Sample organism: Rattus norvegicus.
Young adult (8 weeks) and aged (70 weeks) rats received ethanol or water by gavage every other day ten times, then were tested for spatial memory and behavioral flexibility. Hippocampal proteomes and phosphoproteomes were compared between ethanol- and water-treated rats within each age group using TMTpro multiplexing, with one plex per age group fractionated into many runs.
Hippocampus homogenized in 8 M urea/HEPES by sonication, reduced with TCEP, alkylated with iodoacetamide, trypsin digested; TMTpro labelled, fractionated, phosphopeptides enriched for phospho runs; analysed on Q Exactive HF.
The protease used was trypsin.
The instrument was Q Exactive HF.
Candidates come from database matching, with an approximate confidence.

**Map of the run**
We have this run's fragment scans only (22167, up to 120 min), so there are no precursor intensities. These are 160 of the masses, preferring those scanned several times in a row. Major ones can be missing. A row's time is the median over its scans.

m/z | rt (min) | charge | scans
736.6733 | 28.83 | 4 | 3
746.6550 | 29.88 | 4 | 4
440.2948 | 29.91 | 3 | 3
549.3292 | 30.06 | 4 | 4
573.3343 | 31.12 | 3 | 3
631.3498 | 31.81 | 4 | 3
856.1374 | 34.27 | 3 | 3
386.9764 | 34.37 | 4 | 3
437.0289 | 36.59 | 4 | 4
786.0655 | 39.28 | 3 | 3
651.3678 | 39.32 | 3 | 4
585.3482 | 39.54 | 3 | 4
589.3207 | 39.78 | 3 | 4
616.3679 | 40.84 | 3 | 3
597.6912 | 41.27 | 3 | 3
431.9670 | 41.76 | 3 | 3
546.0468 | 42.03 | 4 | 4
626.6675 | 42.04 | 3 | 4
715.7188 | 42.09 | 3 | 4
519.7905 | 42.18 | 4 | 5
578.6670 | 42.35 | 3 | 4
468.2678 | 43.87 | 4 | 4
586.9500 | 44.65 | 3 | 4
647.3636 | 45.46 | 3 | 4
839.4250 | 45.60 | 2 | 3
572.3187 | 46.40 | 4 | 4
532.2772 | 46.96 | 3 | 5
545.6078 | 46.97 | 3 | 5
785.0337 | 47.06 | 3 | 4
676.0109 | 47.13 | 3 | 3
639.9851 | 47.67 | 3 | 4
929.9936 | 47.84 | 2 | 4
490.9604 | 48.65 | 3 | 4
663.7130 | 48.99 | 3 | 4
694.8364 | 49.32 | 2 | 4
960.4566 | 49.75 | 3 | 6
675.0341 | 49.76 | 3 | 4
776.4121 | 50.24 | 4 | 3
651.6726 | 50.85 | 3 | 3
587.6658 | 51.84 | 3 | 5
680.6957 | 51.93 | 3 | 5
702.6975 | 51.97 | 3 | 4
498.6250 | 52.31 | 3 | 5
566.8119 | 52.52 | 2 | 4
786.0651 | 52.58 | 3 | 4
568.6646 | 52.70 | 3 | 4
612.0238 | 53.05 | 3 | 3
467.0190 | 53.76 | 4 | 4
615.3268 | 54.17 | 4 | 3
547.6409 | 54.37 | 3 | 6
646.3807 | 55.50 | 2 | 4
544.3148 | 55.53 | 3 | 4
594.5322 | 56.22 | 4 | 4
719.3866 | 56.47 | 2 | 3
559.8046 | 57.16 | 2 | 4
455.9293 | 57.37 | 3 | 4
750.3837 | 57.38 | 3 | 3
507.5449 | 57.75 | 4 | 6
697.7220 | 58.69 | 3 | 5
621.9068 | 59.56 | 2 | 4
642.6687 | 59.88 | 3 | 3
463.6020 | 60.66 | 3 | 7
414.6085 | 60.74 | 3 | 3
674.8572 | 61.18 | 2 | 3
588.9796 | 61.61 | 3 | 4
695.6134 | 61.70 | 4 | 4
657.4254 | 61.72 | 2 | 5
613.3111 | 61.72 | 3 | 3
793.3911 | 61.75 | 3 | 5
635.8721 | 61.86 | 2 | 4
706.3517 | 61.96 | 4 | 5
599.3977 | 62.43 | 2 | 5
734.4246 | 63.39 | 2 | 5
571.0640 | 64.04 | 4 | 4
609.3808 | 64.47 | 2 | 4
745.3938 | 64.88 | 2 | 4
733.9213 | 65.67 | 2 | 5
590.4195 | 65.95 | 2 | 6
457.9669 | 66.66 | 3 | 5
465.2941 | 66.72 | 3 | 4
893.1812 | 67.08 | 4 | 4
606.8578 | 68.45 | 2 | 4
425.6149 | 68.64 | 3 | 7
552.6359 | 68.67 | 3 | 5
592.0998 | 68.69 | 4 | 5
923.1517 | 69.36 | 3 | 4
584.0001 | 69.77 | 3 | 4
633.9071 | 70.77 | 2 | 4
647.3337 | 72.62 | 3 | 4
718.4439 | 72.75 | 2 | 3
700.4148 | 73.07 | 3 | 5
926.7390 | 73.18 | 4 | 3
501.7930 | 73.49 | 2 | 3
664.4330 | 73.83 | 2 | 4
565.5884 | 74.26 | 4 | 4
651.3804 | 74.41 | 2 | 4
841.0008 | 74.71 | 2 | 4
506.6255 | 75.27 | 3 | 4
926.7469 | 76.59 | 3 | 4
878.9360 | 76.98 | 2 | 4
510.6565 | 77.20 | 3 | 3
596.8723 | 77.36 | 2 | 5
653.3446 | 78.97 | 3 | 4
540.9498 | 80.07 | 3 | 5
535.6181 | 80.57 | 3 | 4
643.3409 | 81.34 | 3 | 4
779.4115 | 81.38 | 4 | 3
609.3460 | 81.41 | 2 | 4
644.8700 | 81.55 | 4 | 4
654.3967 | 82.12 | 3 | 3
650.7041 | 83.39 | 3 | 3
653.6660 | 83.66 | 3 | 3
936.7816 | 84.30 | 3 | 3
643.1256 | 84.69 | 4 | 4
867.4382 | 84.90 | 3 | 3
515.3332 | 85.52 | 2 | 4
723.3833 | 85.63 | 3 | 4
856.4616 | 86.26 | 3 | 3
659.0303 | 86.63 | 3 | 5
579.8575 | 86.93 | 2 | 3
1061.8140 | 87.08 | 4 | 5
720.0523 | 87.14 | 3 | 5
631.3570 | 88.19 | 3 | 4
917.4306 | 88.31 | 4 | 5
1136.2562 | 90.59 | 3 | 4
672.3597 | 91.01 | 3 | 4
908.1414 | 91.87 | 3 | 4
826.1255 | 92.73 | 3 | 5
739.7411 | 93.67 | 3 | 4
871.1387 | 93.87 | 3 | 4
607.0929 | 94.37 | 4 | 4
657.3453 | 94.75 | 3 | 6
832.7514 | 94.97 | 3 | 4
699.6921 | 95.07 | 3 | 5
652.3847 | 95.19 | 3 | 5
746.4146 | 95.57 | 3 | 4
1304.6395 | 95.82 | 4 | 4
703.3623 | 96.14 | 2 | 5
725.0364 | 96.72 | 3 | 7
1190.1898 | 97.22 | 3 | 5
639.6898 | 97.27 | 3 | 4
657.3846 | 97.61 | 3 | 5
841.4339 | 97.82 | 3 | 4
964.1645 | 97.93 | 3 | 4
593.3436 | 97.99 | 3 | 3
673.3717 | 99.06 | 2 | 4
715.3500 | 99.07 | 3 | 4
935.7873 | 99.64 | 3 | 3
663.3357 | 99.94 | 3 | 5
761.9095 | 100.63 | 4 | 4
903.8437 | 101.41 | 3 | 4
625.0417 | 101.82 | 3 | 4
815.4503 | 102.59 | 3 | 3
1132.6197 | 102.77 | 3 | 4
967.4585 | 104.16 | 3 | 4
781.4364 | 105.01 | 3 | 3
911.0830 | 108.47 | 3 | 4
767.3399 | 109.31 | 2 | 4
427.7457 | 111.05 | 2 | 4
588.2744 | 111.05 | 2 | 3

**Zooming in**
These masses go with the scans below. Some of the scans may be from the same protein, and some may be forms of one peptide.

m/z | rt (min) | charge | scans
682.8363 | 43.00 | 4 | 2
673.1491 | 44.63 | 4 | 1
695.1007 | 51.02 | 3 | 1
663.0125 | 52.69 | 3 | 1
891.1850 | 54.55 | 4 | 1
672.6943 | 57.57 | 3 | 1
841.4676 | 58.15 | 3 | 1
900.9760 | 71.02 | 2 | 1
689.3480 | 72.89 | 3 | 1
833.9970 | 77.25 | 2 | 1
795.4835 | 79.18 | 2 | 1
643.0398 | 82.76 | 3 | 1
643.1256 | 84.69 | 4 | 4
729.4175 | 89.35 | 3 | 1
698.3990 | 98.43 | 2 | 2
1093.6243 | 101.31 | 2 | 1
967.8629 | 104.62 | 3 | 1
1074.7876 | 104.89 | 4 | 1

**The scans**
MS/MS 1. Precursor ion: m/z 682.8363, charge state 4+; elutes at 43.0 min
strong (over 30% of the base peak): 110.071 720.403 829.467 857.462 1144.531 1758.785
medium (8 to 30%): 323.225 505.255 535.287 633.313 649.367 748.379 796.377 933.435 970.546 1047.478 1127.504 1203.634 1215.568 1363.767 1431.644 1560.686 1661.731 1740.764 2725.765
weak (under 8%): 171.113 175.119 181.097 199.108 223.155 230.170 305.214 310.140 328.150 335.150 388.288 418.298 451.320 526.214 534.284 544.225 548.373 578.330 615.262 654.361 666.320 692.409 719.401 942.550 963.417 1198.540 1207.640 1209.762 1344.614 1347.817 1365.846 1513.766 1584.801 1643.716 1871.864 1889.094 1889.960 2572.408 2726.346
Likeliest peptide: [TMTpro]-IC[Carbamidomethyl]AAHLPTESEAPNHYQAVC[Carbamidomethyl]R
Conf.: 99%
From: Spire-type actin nucleation factor 1 (Spire1, A0A0G2JZR0)
Fragment assignments:
110.071	imm(H)
171.113	internal AV
175.119	y1
181.097	internal PT-H2O
199.108	internal PT
305.214	tag ion
310.140	internal PTE-H2O
328.150	internal PTE
335.150	y2
418.298	b1
505.255	y4
544.225	internal PTESE
578.330	b2
615.262	internal PTESEA
633.313	y5
649.367	b3
692.409	a4
720.403	b4
748.379	b11-H2O(2+)
796.377	y6
829.467	a5
857.462	b5
933.435	y7
942.550	a6
970.546	b6
1047.478	y8
1127.504	y9-NH3
1144.531	y9
1198.540	y10-NH3
1215.568	y10
1344.614	y11
1431.644	y12
1513.766	b11
1560.686	y13
1584.801	b12
1643.716	y14-H2O
1661.731	y14
1740.764	y15-H2O
1758.785	y15
1871.864	y16

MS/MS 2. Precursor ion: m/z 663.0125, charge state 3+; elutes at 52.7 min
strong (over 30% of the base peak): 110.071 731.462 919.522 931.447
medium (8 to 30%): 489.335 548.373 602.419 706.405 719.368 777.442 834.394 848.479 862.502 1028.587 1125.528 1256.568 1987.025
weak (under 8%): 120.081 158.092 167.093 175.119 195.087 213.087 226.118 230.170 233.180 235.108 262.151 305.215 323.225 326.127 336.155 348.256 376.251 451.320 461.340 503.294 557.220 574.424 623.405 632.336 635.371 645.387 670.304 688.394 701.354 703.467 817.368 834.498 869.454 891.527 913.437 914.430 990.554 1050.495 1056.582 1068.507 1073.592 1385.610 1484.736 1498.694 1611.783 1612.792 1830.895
Likeliest peptide: [TMTpro]-ALLEMGHPDSEQISR
Conf.: 99%
From: Spectrin, beta, non-erythrocytic 4 (Sptbn4, A0A0G2K677)
Fragment assignments:
110.071	imm(H)
158.092	y1-NH3
167.093	internal GH-CO
175.119	y1
195.087	internal GH
213.087	internal PD
262.151	y2
305.215	tag ion
326.127	internal MGH
348.256	a1
376.251	b1
461.340	a2
489.335	b2
503.294	y4
557.220	internal PDSEQ
574.424	a3
602.419	b3
632.336	y5
670.304	internal PDSEQI
701.354	y6-H2O
703.467	a4
719.368	y6
731.462	b4
817.368	y7-NH3
834.394	y7
862.502	b5
891.527	a6
913.437	y8-H2O
919.522	b6
931.447	y8
1028.587	a7
1050.495	y9-H2O
1056.582	b7
1068.507	y9
1125.528	y10
1256.568	y11
1385.610	y12
1484.736	b11
1498.694	y13
1611.783	y14
1612.792	b12
1987.025	prec

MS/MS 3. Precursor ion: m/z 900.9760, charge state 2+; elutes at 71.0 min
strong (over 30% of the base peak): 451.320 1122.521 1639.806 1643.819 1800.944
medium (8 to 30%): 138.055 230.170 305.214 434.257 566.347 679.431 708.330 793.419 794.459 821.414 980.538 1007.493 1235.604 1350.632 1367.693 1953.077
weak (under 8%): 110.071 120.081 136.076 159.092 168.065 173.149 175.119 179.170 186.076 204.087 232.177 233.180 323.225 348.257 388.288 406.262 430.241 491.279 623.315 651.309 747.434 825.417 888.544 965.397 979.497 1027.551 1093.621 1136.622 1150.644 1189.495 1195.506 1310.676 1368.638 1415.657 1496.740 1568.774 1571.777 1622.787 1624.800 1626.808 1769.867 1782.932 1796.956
Likeliest peptide: [TMTpro]-EGC[Carbamidomethyl]GIWDIDK[TMTpro]
Conf.: 99%
From: Spectrin, beta, non-erythrocytic 4 (Sptbn4, A0A0G2K677)
Fragment assignments:
159.092	imm(W)
305.214	tag ion
406.262	a1
434.257	b1
451.320	y1
491.279	b2
566.347	y2
623.315	a3
651.309	b3
679.431	y3
708.330	b4
793.419	a5
794.459	y4
821.414	b5
979.497	a6
980.538	y5
1007.493	b6
1093.621	y6
1122.521	b7
1150.644	y7
1235.604	b8
1310.676	y8
1350.632	b9
1367.693	y9
1800.944	prec

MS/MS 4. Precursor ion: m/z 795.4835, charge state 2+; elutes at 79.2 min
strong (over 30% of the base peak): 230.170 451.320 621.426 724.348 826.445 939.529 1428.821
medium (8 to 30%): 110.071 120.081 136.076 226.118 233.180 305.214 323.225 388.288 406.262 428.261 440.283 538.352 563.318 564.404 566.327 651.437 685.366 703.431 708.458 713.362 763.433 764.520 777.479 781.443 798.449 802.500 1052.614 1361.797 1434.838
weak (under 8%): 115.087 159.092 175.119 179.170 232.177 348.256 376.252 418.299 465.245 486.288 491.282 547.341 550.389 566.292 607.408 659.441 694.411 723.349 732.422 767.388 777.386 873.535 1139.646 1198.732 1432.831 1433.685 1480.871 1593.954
Likeliest peptide: [TMTpro]-TC[Carbamidomethyl]FIILSK[TMTpro]
Conf.: 99%
From: Exportin-T (Xpot, A0A8I5ZT11)
Fragment assignments:
120.081	imm(F)
305.214	tag ion
406.262	b1
451.320	y1
538.352	y2
566.292	b2
651.437	y3
685.366	a3
713.362	b3
764.520	y4
798.449	a4
826.445	b4
939.529	b5
1052.614	b6
1139.646	b7
Probably co-isolated: [TMTpro]-AVLDVAETGTEAAAATGVK[TMTpro] (3+), giving y2 550.389, y3 607.408, b4 703.431, y4 708.458, b5 802.500, b6 873.535

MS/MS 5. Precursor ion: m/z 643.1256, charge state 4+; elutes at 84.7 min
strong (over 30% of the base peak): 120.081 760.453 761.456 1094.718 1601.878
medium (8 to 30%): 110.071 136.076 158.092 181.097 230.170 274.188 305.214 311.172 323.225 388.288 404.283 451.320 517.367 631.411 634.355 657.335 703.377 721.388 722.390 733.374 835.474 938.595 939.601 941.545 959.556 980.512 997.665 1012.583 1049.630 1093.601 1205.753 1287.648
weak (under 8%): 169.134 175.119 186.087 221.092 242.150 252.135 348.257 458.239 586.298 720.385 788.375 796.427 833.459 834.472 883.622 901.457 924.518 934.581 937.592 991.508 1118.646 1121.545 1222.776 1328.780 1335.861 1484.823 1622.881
Likeliest peptide: YGLPVNFQAMLLQPNK[TMTpro]K[TMTpro]
Conf.: 99%
From: V-type proton ATPase subunit C 1 (Atp6v1c1, Q5FVI6)
Fragment assignments:
120.081	imm(F)
136.076	imm(Y)
221.092	b2
305.214	tag ion
311.172	internal PVN
451.320	y1
458.239	internal PVNF
586.298	internal PVNFQ
657.335	internal PVNFQA
883.622	y2
901.457	b8-H2O
997.665	y3
1094.718	y4
1121.545	b10
1205.753	y5-NH3
1222.776	y5
1335.861	y6

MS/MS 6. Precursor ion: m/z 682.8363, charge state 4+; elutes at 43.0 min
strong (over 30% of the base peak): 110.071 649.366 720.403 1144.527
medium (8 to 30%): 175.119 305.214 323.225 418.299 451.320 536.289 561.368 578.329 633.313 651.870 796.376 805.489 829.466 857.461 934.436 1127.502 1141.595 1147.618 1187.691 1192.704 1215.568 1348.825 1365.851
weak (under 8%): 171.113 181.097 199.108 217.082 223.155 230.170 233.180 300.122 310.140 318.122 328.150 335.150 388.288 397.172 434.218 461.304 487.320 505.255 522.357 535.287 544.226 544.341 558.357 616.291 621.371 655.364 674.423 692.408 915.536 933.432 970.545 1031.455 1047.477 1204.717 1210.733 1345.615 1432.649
The same precursor as scan 1 and at about the same time. Recurring here: that scan's y2, y4, y5, y6, y7, y8, y9 and y10.
Likeliest peptide: [TMTpro]-IC[Carbamidomethyl]AAHLPTESEAPNHYQAVC[Carbamidomethyl]R
Conf.: 99%
From: Spire-type actin nucleation factor 1 (Spire1, A0A0G2JZR0)
Fragment assignments:
110.071	imm(H)
171.113	internal AV
175.119	y1
181.097	internal PT-H2O
199.108	internal PT
217.082	internal ES
305.214	tag ion
310.140	internal PTE-H2O
318.122	y2-NH3
328.150	internal PTE
335.150	y2
418.299	b1
434.218	y3
505.255	y4
544.226	internal PTESE
578.329	b2
616.291	y5-NH3
621.371	a3
633.313	y5
649.366	b3
692.408	a4
720.403	b4
796.376	y6
829.466	a5
857.461	b5
933.432	y7
970.545	b6
1047.477	y8
1127.502	y9-NH3
1144.527	y9
1215.568	y10

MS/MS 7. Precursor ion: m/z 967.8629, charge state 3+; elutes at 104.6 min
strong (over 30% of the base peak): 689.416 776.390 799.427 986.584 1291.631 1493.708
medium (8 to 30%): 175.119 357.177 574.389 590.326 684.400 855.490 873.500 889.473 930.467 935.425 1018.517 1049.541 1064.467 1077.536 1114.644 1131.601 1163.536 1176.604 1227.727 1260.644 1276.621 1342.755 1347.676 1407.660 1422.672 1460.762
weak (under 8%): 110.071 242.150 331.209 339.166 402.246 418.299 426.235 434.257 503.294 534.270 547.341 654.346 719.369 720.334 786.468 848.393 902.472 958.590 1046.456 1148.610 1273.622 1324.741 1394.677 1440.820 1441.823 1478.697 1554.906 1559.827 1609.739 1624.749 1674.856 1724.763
Likeliest peptide: [TMTpro]-LGVDPSLQIDVLSELELGESTAGVR
Conf.: 99%
From: Protein kinase C-binding protein NELL2 (Nell2, Q62918)
Fragment assignments:
175.119	y1
242.150	internal LQ
331.209	y3
357.177	internal QID
402.246	y4
418.299	b1
426.235	internal PSLQ
503.294	y5
574.389	b3
590.326	y6
654.346	internal PSLQID
689.416	b4
719.369	y7
776.390	y8
786.468	b5
855.490	b6-H2O
873.500	b6
889.473	y9
958.590	a7
986.584	b7
1018.517	y10
1114.644	b8
1131.601	y11
1227.727	b9
1260.644	y12
1324.741	b10-H2O
1342.755	b10
1347.676	y13
1441.823	b11
1460.762	y14
1554.906	b12
1559.827	y15
1674.856	y16

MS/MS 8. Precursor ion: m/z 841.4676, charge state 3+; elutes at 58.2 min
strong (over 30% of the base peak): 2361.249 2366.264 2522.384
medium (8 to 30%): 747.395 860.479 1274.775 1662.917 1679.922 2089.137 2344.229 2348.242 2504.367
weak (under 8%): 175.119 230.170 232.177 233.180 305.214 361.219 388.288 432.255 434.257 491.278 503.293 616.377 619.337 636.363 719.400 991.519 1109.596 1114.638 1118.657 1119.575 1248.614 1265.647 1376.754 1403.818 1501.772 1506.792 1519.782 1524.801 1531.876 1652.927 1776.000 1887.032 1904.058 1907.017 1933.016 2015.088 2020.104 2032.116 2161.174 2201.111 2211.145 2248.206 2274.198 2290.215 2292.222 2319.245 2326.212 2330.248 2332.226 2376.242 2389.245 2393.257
Likeliest peptide: [TMTpro]-EGQQLMQEK[TMTpro]PELAASVR
Conf.: 99%
From: Spectrin, beta, non-erythrocytic 4 (Sptbn4, A0A0G2K677)
Fragment assignments:
175.119	y1
305.214	tag ion
361.219	y3
432.255	y4
434.257	b1
491.278	b2
503.293	y5
616.377	y6
619.337	b3
719.400	a4
747.395	b4
860.479	b5
991.519	b6
1119.575	b7
1248.614	b8
1274.775	y9
1403.818	y10
1531.876	y11
1662.917	y12
1776.000	y13
1887.032	y14-NH3
1904.058	y14
1907.017	b11
2015.088	y15-NH3
2020.104	b12
2032.116	y15
2089.137	y16
2330.248	b16-H2O
2522.384	prec

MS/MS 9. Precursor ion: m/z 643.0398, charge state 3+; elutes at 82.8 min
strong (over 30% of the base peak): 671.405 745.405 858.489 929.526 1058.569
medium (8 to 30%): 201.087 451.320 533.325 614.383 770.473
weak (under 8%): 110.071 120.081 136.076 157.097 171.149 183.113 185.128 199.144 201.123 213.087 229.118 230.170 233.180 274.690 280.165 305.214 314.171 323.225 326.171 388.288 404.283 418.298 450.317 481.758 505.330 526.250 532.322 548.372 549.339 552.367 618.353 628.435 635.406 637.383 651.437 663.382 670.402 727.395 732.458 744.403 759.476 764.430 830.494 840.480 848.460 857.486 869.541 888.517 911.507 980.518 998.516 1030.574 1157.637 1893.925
Likeliest peptide: [TMTpro]-VEPDLAEVVGYK[TMTpro]
Conf.: 99%
From: Acyl-coenzyme A diphosphatase NUDT19 (Nudt19, Q6AYD9)
Fragment assignments:
136.076	imm(Y)
157.097	internal VG
171.149	internal VV-CO
185.128	internal LA
199.144	internal VV
201.087	internal AE
201.123	internal DL-CO
213.087	internal PD
229.118	internal DL
305.214	tag ion
314.171	internal LAE
326.171	internal PDL
404.283	b1
451.320	y1
505.330	a2
526.250	internal PDLAE
533.325	b2
614.383	y2
671.405	y3
727.395	b4-H2O
745.405	b4
770.473	y4
830.494	a5
840.480	b5-H2O
858.489	b5
869.541	y5
929.526	b6
1030.574	a7
1058.569	b7
1157.637	b8

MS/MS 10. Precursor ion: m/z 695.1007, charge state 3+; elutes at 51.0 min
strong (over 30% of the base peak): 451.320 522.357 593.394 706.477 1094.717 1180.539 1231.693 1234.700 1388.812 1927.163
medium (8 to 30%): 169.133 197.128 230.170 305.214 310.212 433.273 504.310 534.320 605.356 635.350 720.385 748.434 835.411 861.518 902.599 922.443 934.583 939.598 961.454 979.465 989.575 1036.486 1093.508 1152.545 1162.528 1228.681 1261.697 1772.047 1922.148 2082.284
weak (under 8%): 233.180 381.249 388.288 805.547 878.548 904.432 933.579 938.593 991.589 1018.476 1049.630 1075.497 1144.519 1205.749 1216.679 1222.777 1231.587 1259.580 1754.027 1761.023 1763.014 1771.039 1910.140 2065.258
Against scan 5, the neutral mass is about 486.19 Da lighter. Shared peaks include that scan's y1, y4 and y5. Shifted by that mass: scan 5's b10 to 635.350 (b3 here).
Likeliest peptide: [TMTpro]-QAMLLQPNK[TMTpro]K[TMTpro]
Conf.: 99%
From: V-type proton ATPase subunit C 1 (Atp6v1c1, Q5FVI6)
Fragment assignments:
305.214	tag ion
433.273	b1
451.320	y1
504.310	b2
635.350	b3
748.434	b4
861.518	b5
989.575	b6
1094.717	y4
1205.749	y5-NH3
1222.777	y5

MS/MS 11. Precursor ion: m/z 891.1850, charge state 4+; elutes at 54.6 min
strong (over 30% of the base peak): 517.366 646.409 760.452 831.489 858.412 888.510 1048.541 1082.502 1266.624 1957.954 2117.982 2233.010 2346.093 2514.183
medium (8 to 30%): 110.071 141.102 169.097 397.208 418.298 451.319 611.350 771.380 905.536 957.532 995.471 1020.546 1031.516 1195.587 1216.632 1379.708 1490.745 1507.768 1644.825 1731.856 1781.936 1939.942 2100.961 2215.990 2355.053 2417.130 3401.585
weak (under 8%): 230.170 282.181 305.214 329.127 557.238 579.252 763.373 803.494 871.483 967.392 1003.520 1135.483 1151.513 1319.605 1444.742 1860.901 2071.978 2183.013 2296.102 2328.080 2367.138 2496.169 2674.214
Likeliest peptide: [TMTpro]-LVENAGC[Carbamidomethyl]PALDC[Carbamidomethyl]PESHQIALSHSC[Carbamidomethyl]C[Carbamidomethyl]K[TMTpro]
Conf.: 99%
From: Protein kinase C-binding protein NELL2 (Nell2, Q62918)
Fragment assignments:
110.071	imm(H)
141.102	internal PA-CO
169.097	internal PA
282.181	internal PAL
305.214	tag ion
329.127	internal C[Carbamidomethyl]PA
397.208	internal PALD
418.298	b1
451.319	y1
517.366	b2
557.238	internal PALDC[Carbamidomethyl]
579.252	internal PESHQ
611.350	y2
646.409	b3
760.452	b4
771.380	y3
803.494	a5
831.489	b5
858.412	y4
871.483	b6-NH3
888.510	b6
995.471	y5
1020.546	a7
1031.516	b7-NH3
1048.541	b7
1082.502	y6
1195.587	y7
1216.632	b9
1266.624	y8
1379.708	y9
1444.742	b11
1490.745	y10-NH3
1507.768	y10
1644.825	y11
1731.856	y12
1860.901	y13
1939.942	y14-H2O
1957.954	y14
2100.961	y15-NH3
2117.982	y15
2183.013	b17
2215.990	y16-NH3
2233.010	y16
2296.102	b18
2328.080	y17-H2O
2346.093	y17
2367.138	b19
2417.130	y18
2496.169	y19-H2O
2514.183	y19
2674.214	y20

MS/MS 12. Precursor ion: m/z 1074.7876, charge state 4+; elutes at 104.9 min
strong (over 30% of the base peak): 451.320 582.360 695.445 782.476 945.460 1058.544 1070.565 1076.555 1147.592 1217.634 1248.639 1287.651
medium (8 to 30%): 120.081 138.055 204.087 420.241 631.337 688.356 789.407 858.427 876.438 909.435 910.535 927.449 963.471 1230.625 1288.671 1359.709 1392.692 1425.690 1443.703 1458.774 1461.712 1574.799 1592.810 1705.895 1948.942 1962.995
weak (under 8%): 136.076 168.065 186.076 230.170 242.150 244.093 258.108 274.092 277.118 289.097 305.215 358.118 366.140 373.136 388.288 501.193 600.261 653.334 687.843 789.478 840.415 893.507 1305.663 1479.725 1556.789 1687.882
Likeliest peptide: [TMTpro]-DPNGTSSLATGSSLLQEFEVQNEEVAAFC[Carbamidomethyl]QSIMK[TMTpro]
Conf.: 99%
From: Phosphatidylinositol 4-phosphate 3-kinase C2 domain-containing subunit alpha (Pik3c2a, D3ZTF6)
Fragment assignments:
120.081	imm(F)
242.150	internal LQ
244.093	internal NE
258.108	internal QE
277.118	internal EF
289.097	internal C[Carbamidomethyl]Q
305.215	tag ion
373.136	internal NEE
420.241	b1
451.320	y1
501.193	internal QNEE
582.360	y2
631.337	b3
688.356	b4
695.445	y3
782.476	y4
789.407	b5
858.427	b6-H2O
876.438	b6
893.507	y5-NH3
910.535	y5
945.460	b7-H2O
963.471	b7
1058.544	b8-H2O
1070.565	y6
1076.555	b8
1147.592	b9
1217.634	y7
1230.625	b10-H2O
1248.639	b10
1287.651	b11-H2O
1288.671	y8
1305.663	b11
1359.709	y9
1392.692	b12
1458.774	y10
1461.712	b13-H2O
1479.725	b13
1574.799	b14-H2O
1592.810	b14
1687.882	b15-H2O
1705.895	b15
1962.995	b17

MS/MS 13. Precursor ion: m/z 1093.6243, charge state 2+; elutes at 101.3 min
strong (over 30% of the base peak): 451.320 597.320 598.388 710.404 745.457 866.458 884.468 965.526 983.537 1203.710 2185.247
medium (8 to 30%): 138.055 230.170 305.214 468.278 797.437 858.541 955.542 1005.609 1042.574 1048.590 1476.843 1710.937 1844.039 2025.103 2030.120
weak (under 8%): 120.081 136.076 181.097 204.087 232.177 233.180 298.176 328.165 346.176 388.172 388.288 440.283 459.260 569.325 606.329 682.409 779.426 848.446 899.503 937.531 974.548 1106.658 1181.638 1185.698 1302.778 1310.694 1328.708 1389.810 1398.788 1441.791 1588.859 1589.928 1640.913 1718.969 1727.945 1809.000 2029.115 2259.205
Likeliest peptide: [TMTpro]-YEISSVPTFLFFK[TMTpro]
Conf.: 99%
From: Glutaredoxin-3 (Glrx3, Q9JLZ1)
Fragment assignments:
120.081	imm(F)
136.076	imm(Y)
298.176	internal VPT
305.214	tag ion
328.165	internal PTF-H2O
346.176	internal PTF
440.283	a1
451.320	y1
459.260	internal PTFL
468.278	b1
569.325	a2
597.320	b2
598.388	y2
606.329	internal PTFLF
682.409	a3
710.404	b3
745.457	y3
779.426	b4-H2O
797.437	b4
858.541	y4
866.458	b5-H2O
884.468	b5
955.542	a6
965.526	b6-H2O
983.537	b6
1005.609	y5
1106.658	y6
1181.638	b8
1185.698	y7-H2O
1203.710	y7
1302.778	y8
1310.694	b9-H2O
1328.708	b9
1389.810	y9
1441.791	b10
1476.843	y10
1588.859	b11
1589.928	y11
1718.969	y12

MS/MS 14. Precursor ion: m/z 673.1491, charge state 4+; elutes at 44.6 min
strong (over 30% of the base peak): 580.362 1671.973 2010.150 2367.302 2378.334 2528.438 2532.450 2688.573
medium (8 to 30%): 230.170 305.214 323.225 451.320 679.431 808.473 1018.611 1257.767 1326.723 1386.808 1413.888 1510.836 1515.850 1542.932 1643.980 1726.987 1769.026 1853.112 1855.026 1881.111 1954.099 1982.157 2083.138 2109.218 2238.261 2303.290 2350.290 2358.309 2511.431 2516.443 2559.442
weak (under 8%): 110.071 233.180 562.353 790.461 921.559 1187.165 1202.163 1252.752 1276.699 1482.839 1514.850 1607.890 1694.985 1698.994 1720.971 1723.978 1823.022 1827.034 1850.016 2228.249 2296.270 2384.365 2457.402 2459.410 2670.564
Likeliest peptide: [TMTpro]-EK[TMTpro]K[TMTpro]DEEPLEVEK[TMTpro]
Conf.: 99%
From: RCG51505, isoform CRA_a (Palm3, A6IYB5)
Fragment assignments:
305.214	tag ion
451.320	y1
562.353	y2-H2O
580.362	y2
679.431	y3
790.461	y4-H2O
808.473	y4
921.559	y5
1018.611	y6
1276.699	y8
1413.888	b4
1542.932	b5
1643.980	a6
1671.973	b6
1769.026	b7

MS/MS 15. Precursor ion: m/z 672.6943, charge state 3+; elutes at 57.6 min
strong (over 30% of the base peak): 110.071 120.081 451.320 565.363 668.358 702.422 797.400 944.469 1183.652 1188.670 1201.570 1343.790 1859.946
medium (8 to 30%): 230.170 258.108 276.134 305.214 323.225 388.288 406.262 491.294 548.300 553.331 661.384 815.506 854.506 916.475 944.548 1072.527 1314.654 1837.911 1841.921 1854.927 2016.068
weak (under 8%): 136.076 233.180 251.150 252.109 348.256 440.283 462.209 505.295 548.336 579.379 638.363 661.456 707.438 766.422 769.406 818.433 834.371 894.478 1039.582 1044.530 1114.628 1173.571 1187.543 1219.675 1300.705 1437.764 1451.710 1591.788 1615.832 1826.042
Likeliest peptide: [TMTpro]-TFDEFQELHNK[TMTpro]
Conf.: 99%
From: Phosphatidylinositol 4-phosphate 3-kinase C2 domain-containing subunit alpha (Pik3c2a, D3ZTF6)
Fragment assignments:
110.071	imm(H)
120.081	imm(F)
251.150	internal LH
252.109	internal HN
258.108	internal QE
276.134	internal FQ
305.214	tag ion
406.262	b1
451.320	y1
548.336	y2-NH3
553.331	b2
565.363	y2
668.358	b3
702.422	y3
769.406	a4
797.400	b4
815.506	y4
916.475	a5
944.469	b5
944.548	y5
1044.530	a6
1072.527	b6
1173.571	a7
1201.570	b7
1219.675	y7
1314.654	b8
1451.710	b9
2016.068	prec

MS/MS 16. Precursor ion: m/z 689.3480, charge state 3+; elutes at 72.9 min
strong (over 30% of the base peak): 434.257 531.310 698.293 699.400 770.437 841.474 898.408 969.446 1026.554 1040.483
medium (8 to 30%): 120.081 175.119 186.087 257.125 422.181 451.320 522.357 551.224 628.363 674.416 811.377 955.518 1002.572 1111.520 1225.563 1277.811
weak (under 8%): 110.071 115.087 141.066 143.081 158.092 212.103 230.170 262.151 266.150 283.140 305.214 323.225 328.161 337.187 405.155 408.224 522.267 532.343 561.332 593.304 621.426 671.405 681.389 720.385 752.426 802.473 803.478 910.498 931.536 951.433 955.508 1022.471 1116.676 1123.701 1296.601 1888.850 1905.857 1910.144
Likeliest peptide: [TMTpro]-EPPAAANAAASLFEC[Carbamidomethyl]SR
Conf.: 99%
From: Spectrin, beta, non-erythrocytic 4 (Sptbn4, A0A0G2K677)
Fragment assignments:
115.087	internal AA-CO
120.081	imm(F)
143.081	internal AA
158.092	y1-NH3
175.119	y1
186.087	internal AN
257.125	internal AAN
262.151	y2
266.150	internal PPA
305.214	tag ion
328.161	internal AAAN
337.187	internal PPAA
405.155	y3-NH3
408.224	internal PPAAA
422.181	y3
434.257	b1
522.267	internal PPAAAN
531.310	b2
551.224	y4
628.363	b3
671.405	a4
681.389	b4-H2O
698.293	y5
699.400	b4
752.426	b5-H2O
770.437	b5
811.377	y6
841.474	b6
898.408	y7
951.433	y8-H2O
955.518	b7
969.446	y8
1022.471	y9-H2O
1026.554	b8
1040.483	y9
1111.520	y10
1225.563	y11
1296.601	y12

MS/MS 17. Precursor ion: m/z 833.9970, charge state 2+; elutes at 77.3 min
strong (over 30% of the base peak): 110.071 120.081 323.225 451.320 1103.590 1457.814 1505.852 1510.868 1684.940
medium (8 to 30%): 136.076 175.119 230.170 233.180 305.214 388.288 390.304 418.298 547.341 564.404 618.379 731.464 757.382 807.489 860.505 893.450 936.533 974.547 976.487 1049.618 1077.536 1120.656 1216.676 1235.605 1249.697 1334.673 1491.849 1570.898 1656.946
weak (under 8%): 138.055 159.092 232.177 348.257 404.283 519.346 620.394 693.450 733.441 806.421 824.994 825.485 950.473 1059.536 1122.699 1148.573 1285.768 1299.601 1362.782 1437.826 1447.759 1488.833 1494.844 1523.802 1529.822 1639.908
Likeliest peptide: [TMTpro]-LEALENEIK[TMTpro]
Conf.: 99%
From: Phosphatidylinositol 4-phosphate 3-kinase C2 domain-containing subunit alpha (Pik3c2a, D3ZTF6)
Fragment assignments:
305.214	tag ion
390.304	a1
418.298	b1
451.320	y1
519.346	a2
547.341	b2
564.404	y2
618.379	b3
693.450	y3
731.464	b4
807.489	y4
824.994	prec-H2O(2+)
825.485	prec-NH3(2+)
860.505	b5
936.533	y5
974.547	b6
1049.618	y6
1103.590	b7
1120.656	y7
1216.676	b8
1249.697	y8

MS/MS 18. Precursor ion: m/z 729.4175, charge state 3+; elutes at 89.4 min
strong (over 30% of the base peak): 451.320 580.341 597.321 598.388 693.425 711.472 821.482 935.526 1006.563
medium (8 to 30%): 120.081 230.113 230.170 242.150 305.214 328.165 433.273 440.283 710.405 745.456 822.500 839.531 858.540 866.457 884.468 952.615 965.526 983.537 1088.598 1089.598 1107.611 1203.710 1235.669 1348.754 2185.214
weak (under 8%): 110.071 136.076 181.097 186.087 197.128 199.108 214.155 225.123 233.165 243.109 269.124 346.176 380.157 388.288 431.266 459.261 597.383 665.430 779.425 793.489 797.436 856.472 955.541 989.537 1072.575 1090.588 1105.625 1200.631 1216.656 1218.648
The same neutral mass as scan 13, at another charge, but 12 min earlier. Recurring here: that scan's b4, b5, b6, y1, y2, y3, y4 and y7.
Likeliest peptide: [TMTpro]-YEISSVPTFLFFK[TMTpro]
Conf.: 99%
From: Glutaredoxin-3 (Glrx3, Q9JLZ1)
Fragment assignments:
120.081	imm(F)
136.076	imm(Y)
305.214	tag ion
328.165	internal PTF-H2O
346.176	internal PTF
440.283	a1
451.320	y1
459.261	internal PTFL
597.321	b2
598.388	y2
710.405	b3
745.456	y3
779.425	b4-H2O
797.436	b4
856.472	a5
858.540	y4
866.457	b5-H2O
884.468	b5
955.541	a6
965.526	b6-H2O
983.537	b6
1203.710	y7

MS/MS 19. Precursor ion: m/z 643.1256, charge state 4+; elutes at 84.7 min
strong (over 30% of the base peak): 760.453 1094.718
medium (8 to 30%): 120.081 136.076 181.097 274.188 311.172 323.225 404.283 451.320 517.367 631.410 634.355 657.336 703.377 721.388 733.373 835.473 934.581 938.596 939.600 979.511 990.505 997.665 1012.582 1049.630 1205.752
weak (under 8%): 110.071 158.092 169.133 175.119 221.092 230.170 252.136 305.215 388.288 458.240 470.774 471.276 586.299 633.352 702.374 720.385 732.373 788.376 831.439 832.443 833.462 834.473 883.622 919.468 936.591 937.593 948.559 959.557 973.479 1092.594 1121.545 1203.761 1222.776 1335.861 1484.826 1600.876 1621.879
The same precursor as scan 5 and at about the same time. The peaks in common include that scan's b2, b10, y1, y2, y3, y4, y5 and y6.
Likeliest peptide: YGLPVNFQAMLLQPNK[TMTpro]K[TMTpro]
Conf.: 99%
From: V-type proton ATPase subunit C 1 (Atp6v1c1, Q5FVI6)
Fragment assignments:
120.081	imm(F)
136.076	imm(Y)
221.092	b2
305.215	tag ion
311.172	internal PVN
451.320	y1
458.240	internal PVNF
586.299	internal PVNFQ
657.336	internal PVNFQA
883.622	y2
919.468	b8
973.479	b9-NH3
990.505	b9
997.665	y3
1094.718	y4
1121.545	b10
1205.752	y5-NH3
1222.776	y5
1335.861	y6

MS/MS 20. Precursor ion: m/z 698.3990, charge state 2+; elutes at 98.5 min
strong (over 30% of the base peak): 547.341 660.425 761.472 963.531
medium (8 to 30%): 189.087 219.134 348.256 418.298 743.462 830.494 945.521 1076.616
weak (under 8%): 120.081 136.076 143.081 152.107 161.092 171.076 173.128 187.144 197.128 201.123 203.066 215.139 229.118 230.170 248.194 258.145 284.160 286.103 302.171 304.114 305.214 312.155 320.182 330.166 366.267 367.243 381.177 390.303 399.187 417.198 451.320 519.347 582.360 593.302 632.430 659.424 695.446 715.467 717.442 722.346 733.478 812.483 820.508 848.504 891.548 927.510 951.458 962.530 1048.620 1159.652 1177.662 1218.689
Likeliest peptide: [TMTpro]-IELTSDLTSL
Conf.: 99%
From: Matrix remodeling associated 7 (Mxra7, F1M1U0)
Fragment assignments:
161.092	internal TS-CO
171.076	internal TS-H2O
187.144	internal LT-CO
189.087	internal TS
197.128	internal LT-H2O
201.123	y2-H2O
203.066	internal SD
215.139	internal LT
219.134	y2
229.118	internal DL
286.103	internal TSD-H2O
302.171	y3-H2O
304.114	internal TSD
305.214	tag ion
312.155	internal DLT-H2O
320.182	y3
330.166	internal DLT
390.303	a1
417.198	internal LTSD
418.298	b1
519.347	a2
547.341	b2
632.430	a3
660.425	b3
733.478	a4
743.462	b4-H2O
761.472	b4
820.508	a5
830.494	b5-H2O
848.504	b5
945.521	b6-H2O
963.531	b6
1048.620	a7
1076.616	b7
1159.652	b8-H2O
1177.662	b8

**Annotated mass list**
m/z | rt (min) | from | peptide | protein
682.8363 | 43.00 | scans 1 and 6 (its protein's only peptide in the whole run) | [TMTpro]-IC[Carbamidomethyl]AAHLPTESEAPNHYQAVC[Carbamidomethyl]R | Spire1 (rests on one peptide)
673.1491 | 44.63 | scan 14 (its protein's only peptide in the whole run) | [TMTpro]-EK[TMTpro]K[TMTpro]DEEPLEVEK[TMTpro] | Palm3 (rests on one peptide)
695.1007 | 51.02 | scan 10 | [TMTpro]-QAMLLQPNK[TMTpro]K[TMTpro] | Atp6v1c1
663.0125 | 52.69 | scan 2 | [TMTpro]-ALLEMGHPDSEQISR | Sptbn4
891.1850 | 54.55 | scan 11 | [TMTpro]-LVENAGC[Carbamidomethyl]PALDC[Carbamidomethyl]PESHQIALSHSC[Carbamidomethyl]C[Carbamidomethyl]K[TMTpro] | Nell2
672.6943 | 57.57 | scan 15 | [TMTpro]-TFDEFQELHNK[TMTpro] | Pik3c2a
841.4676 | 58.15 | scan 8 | [TMTpro]-EGQQLMQEK[TMTpro]PELAASVR | Sptbn4
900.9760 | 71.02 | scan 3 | [TMTpro]-EGC[Carbamidomethyl]GIWDIDK[TMTpro] | Sptbn4
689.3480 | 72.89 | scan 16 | [TMTpro]-EPPAAANAAASLFEC[Carbamidomethyl]SR | Sptbn4
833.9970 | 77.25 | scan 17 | [TMTpro]-LEALENEIK[TMTpro] | Pik3c2a
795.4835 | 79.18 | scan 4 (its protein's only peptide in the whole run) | [TMTpro]-TC[Carbamidomethyl]FIILSK[TMTpro] | Xpot (rests on one peptide)
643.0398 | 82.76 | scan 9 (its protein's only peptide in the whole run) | [TMTpro]-VEPDLAEVVGYK[TMTpro] | Nudt19 (rests on one peptide)
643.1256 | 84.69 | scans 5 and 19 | YGLPVNFQAMLLQPNK[TMTpro]K[TMTpro] | Atp6v1c1
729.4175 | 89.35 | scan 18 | [TMTpro]-YEISSVPTFLFFK[TMTpro] | Glrx3
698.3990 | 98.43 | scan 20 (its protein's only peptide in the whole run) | [TMTpro]-IELTSDLTSL | Mxra7 (rests on one peptide)
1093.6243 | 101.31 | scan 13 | [TMTpro]-YEISSVPTFLFFK[TMTpro] | Glrx3
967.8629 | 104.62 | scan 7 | [TMTpro]-LGVDPSLQIDVLSELELGESTAGVR | Nell2
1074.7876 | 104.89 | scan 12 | [TMTpro]-DPNGTSSLATGSSLLQEFEVQNEEVAAFC[Carbamidomethyl]QSIMK[TMTpro] | Pik3c2a

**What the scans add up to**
- Scans 2, 3, 8 and 16: 4 peptides of Spectrin, beta, non-erythrocytic 4 (Sptbn4, A0A0G2K677). These scans cover residues 84-100, 441-450, 1410-1426 and 1730-1744 of its 2609 residues.
- Scans 5, 10 and 19: 2 peptides of V-type proton ATPase subunit C 1 (Atp6v1c1, Q5FVI6). These scans cover residues 310-326 of its 382 residues.
- Scans 7 and 11: 2 peptides of Protein kinase C-binding protein NELL2 (Nell2, Q62918). These scans cover residues 25-49 and 371-396 of its 819 residues.
- Scans 12, 15 and 17: 3 peptides of Phosphatidylinositol 4-phosphate 3-kinase C2 domain-containing subunit alpha (Pik3c2a, D3ZTF6). These scans cover residues 359-392, 865-873 and 1463-1473 of its 1687 residues.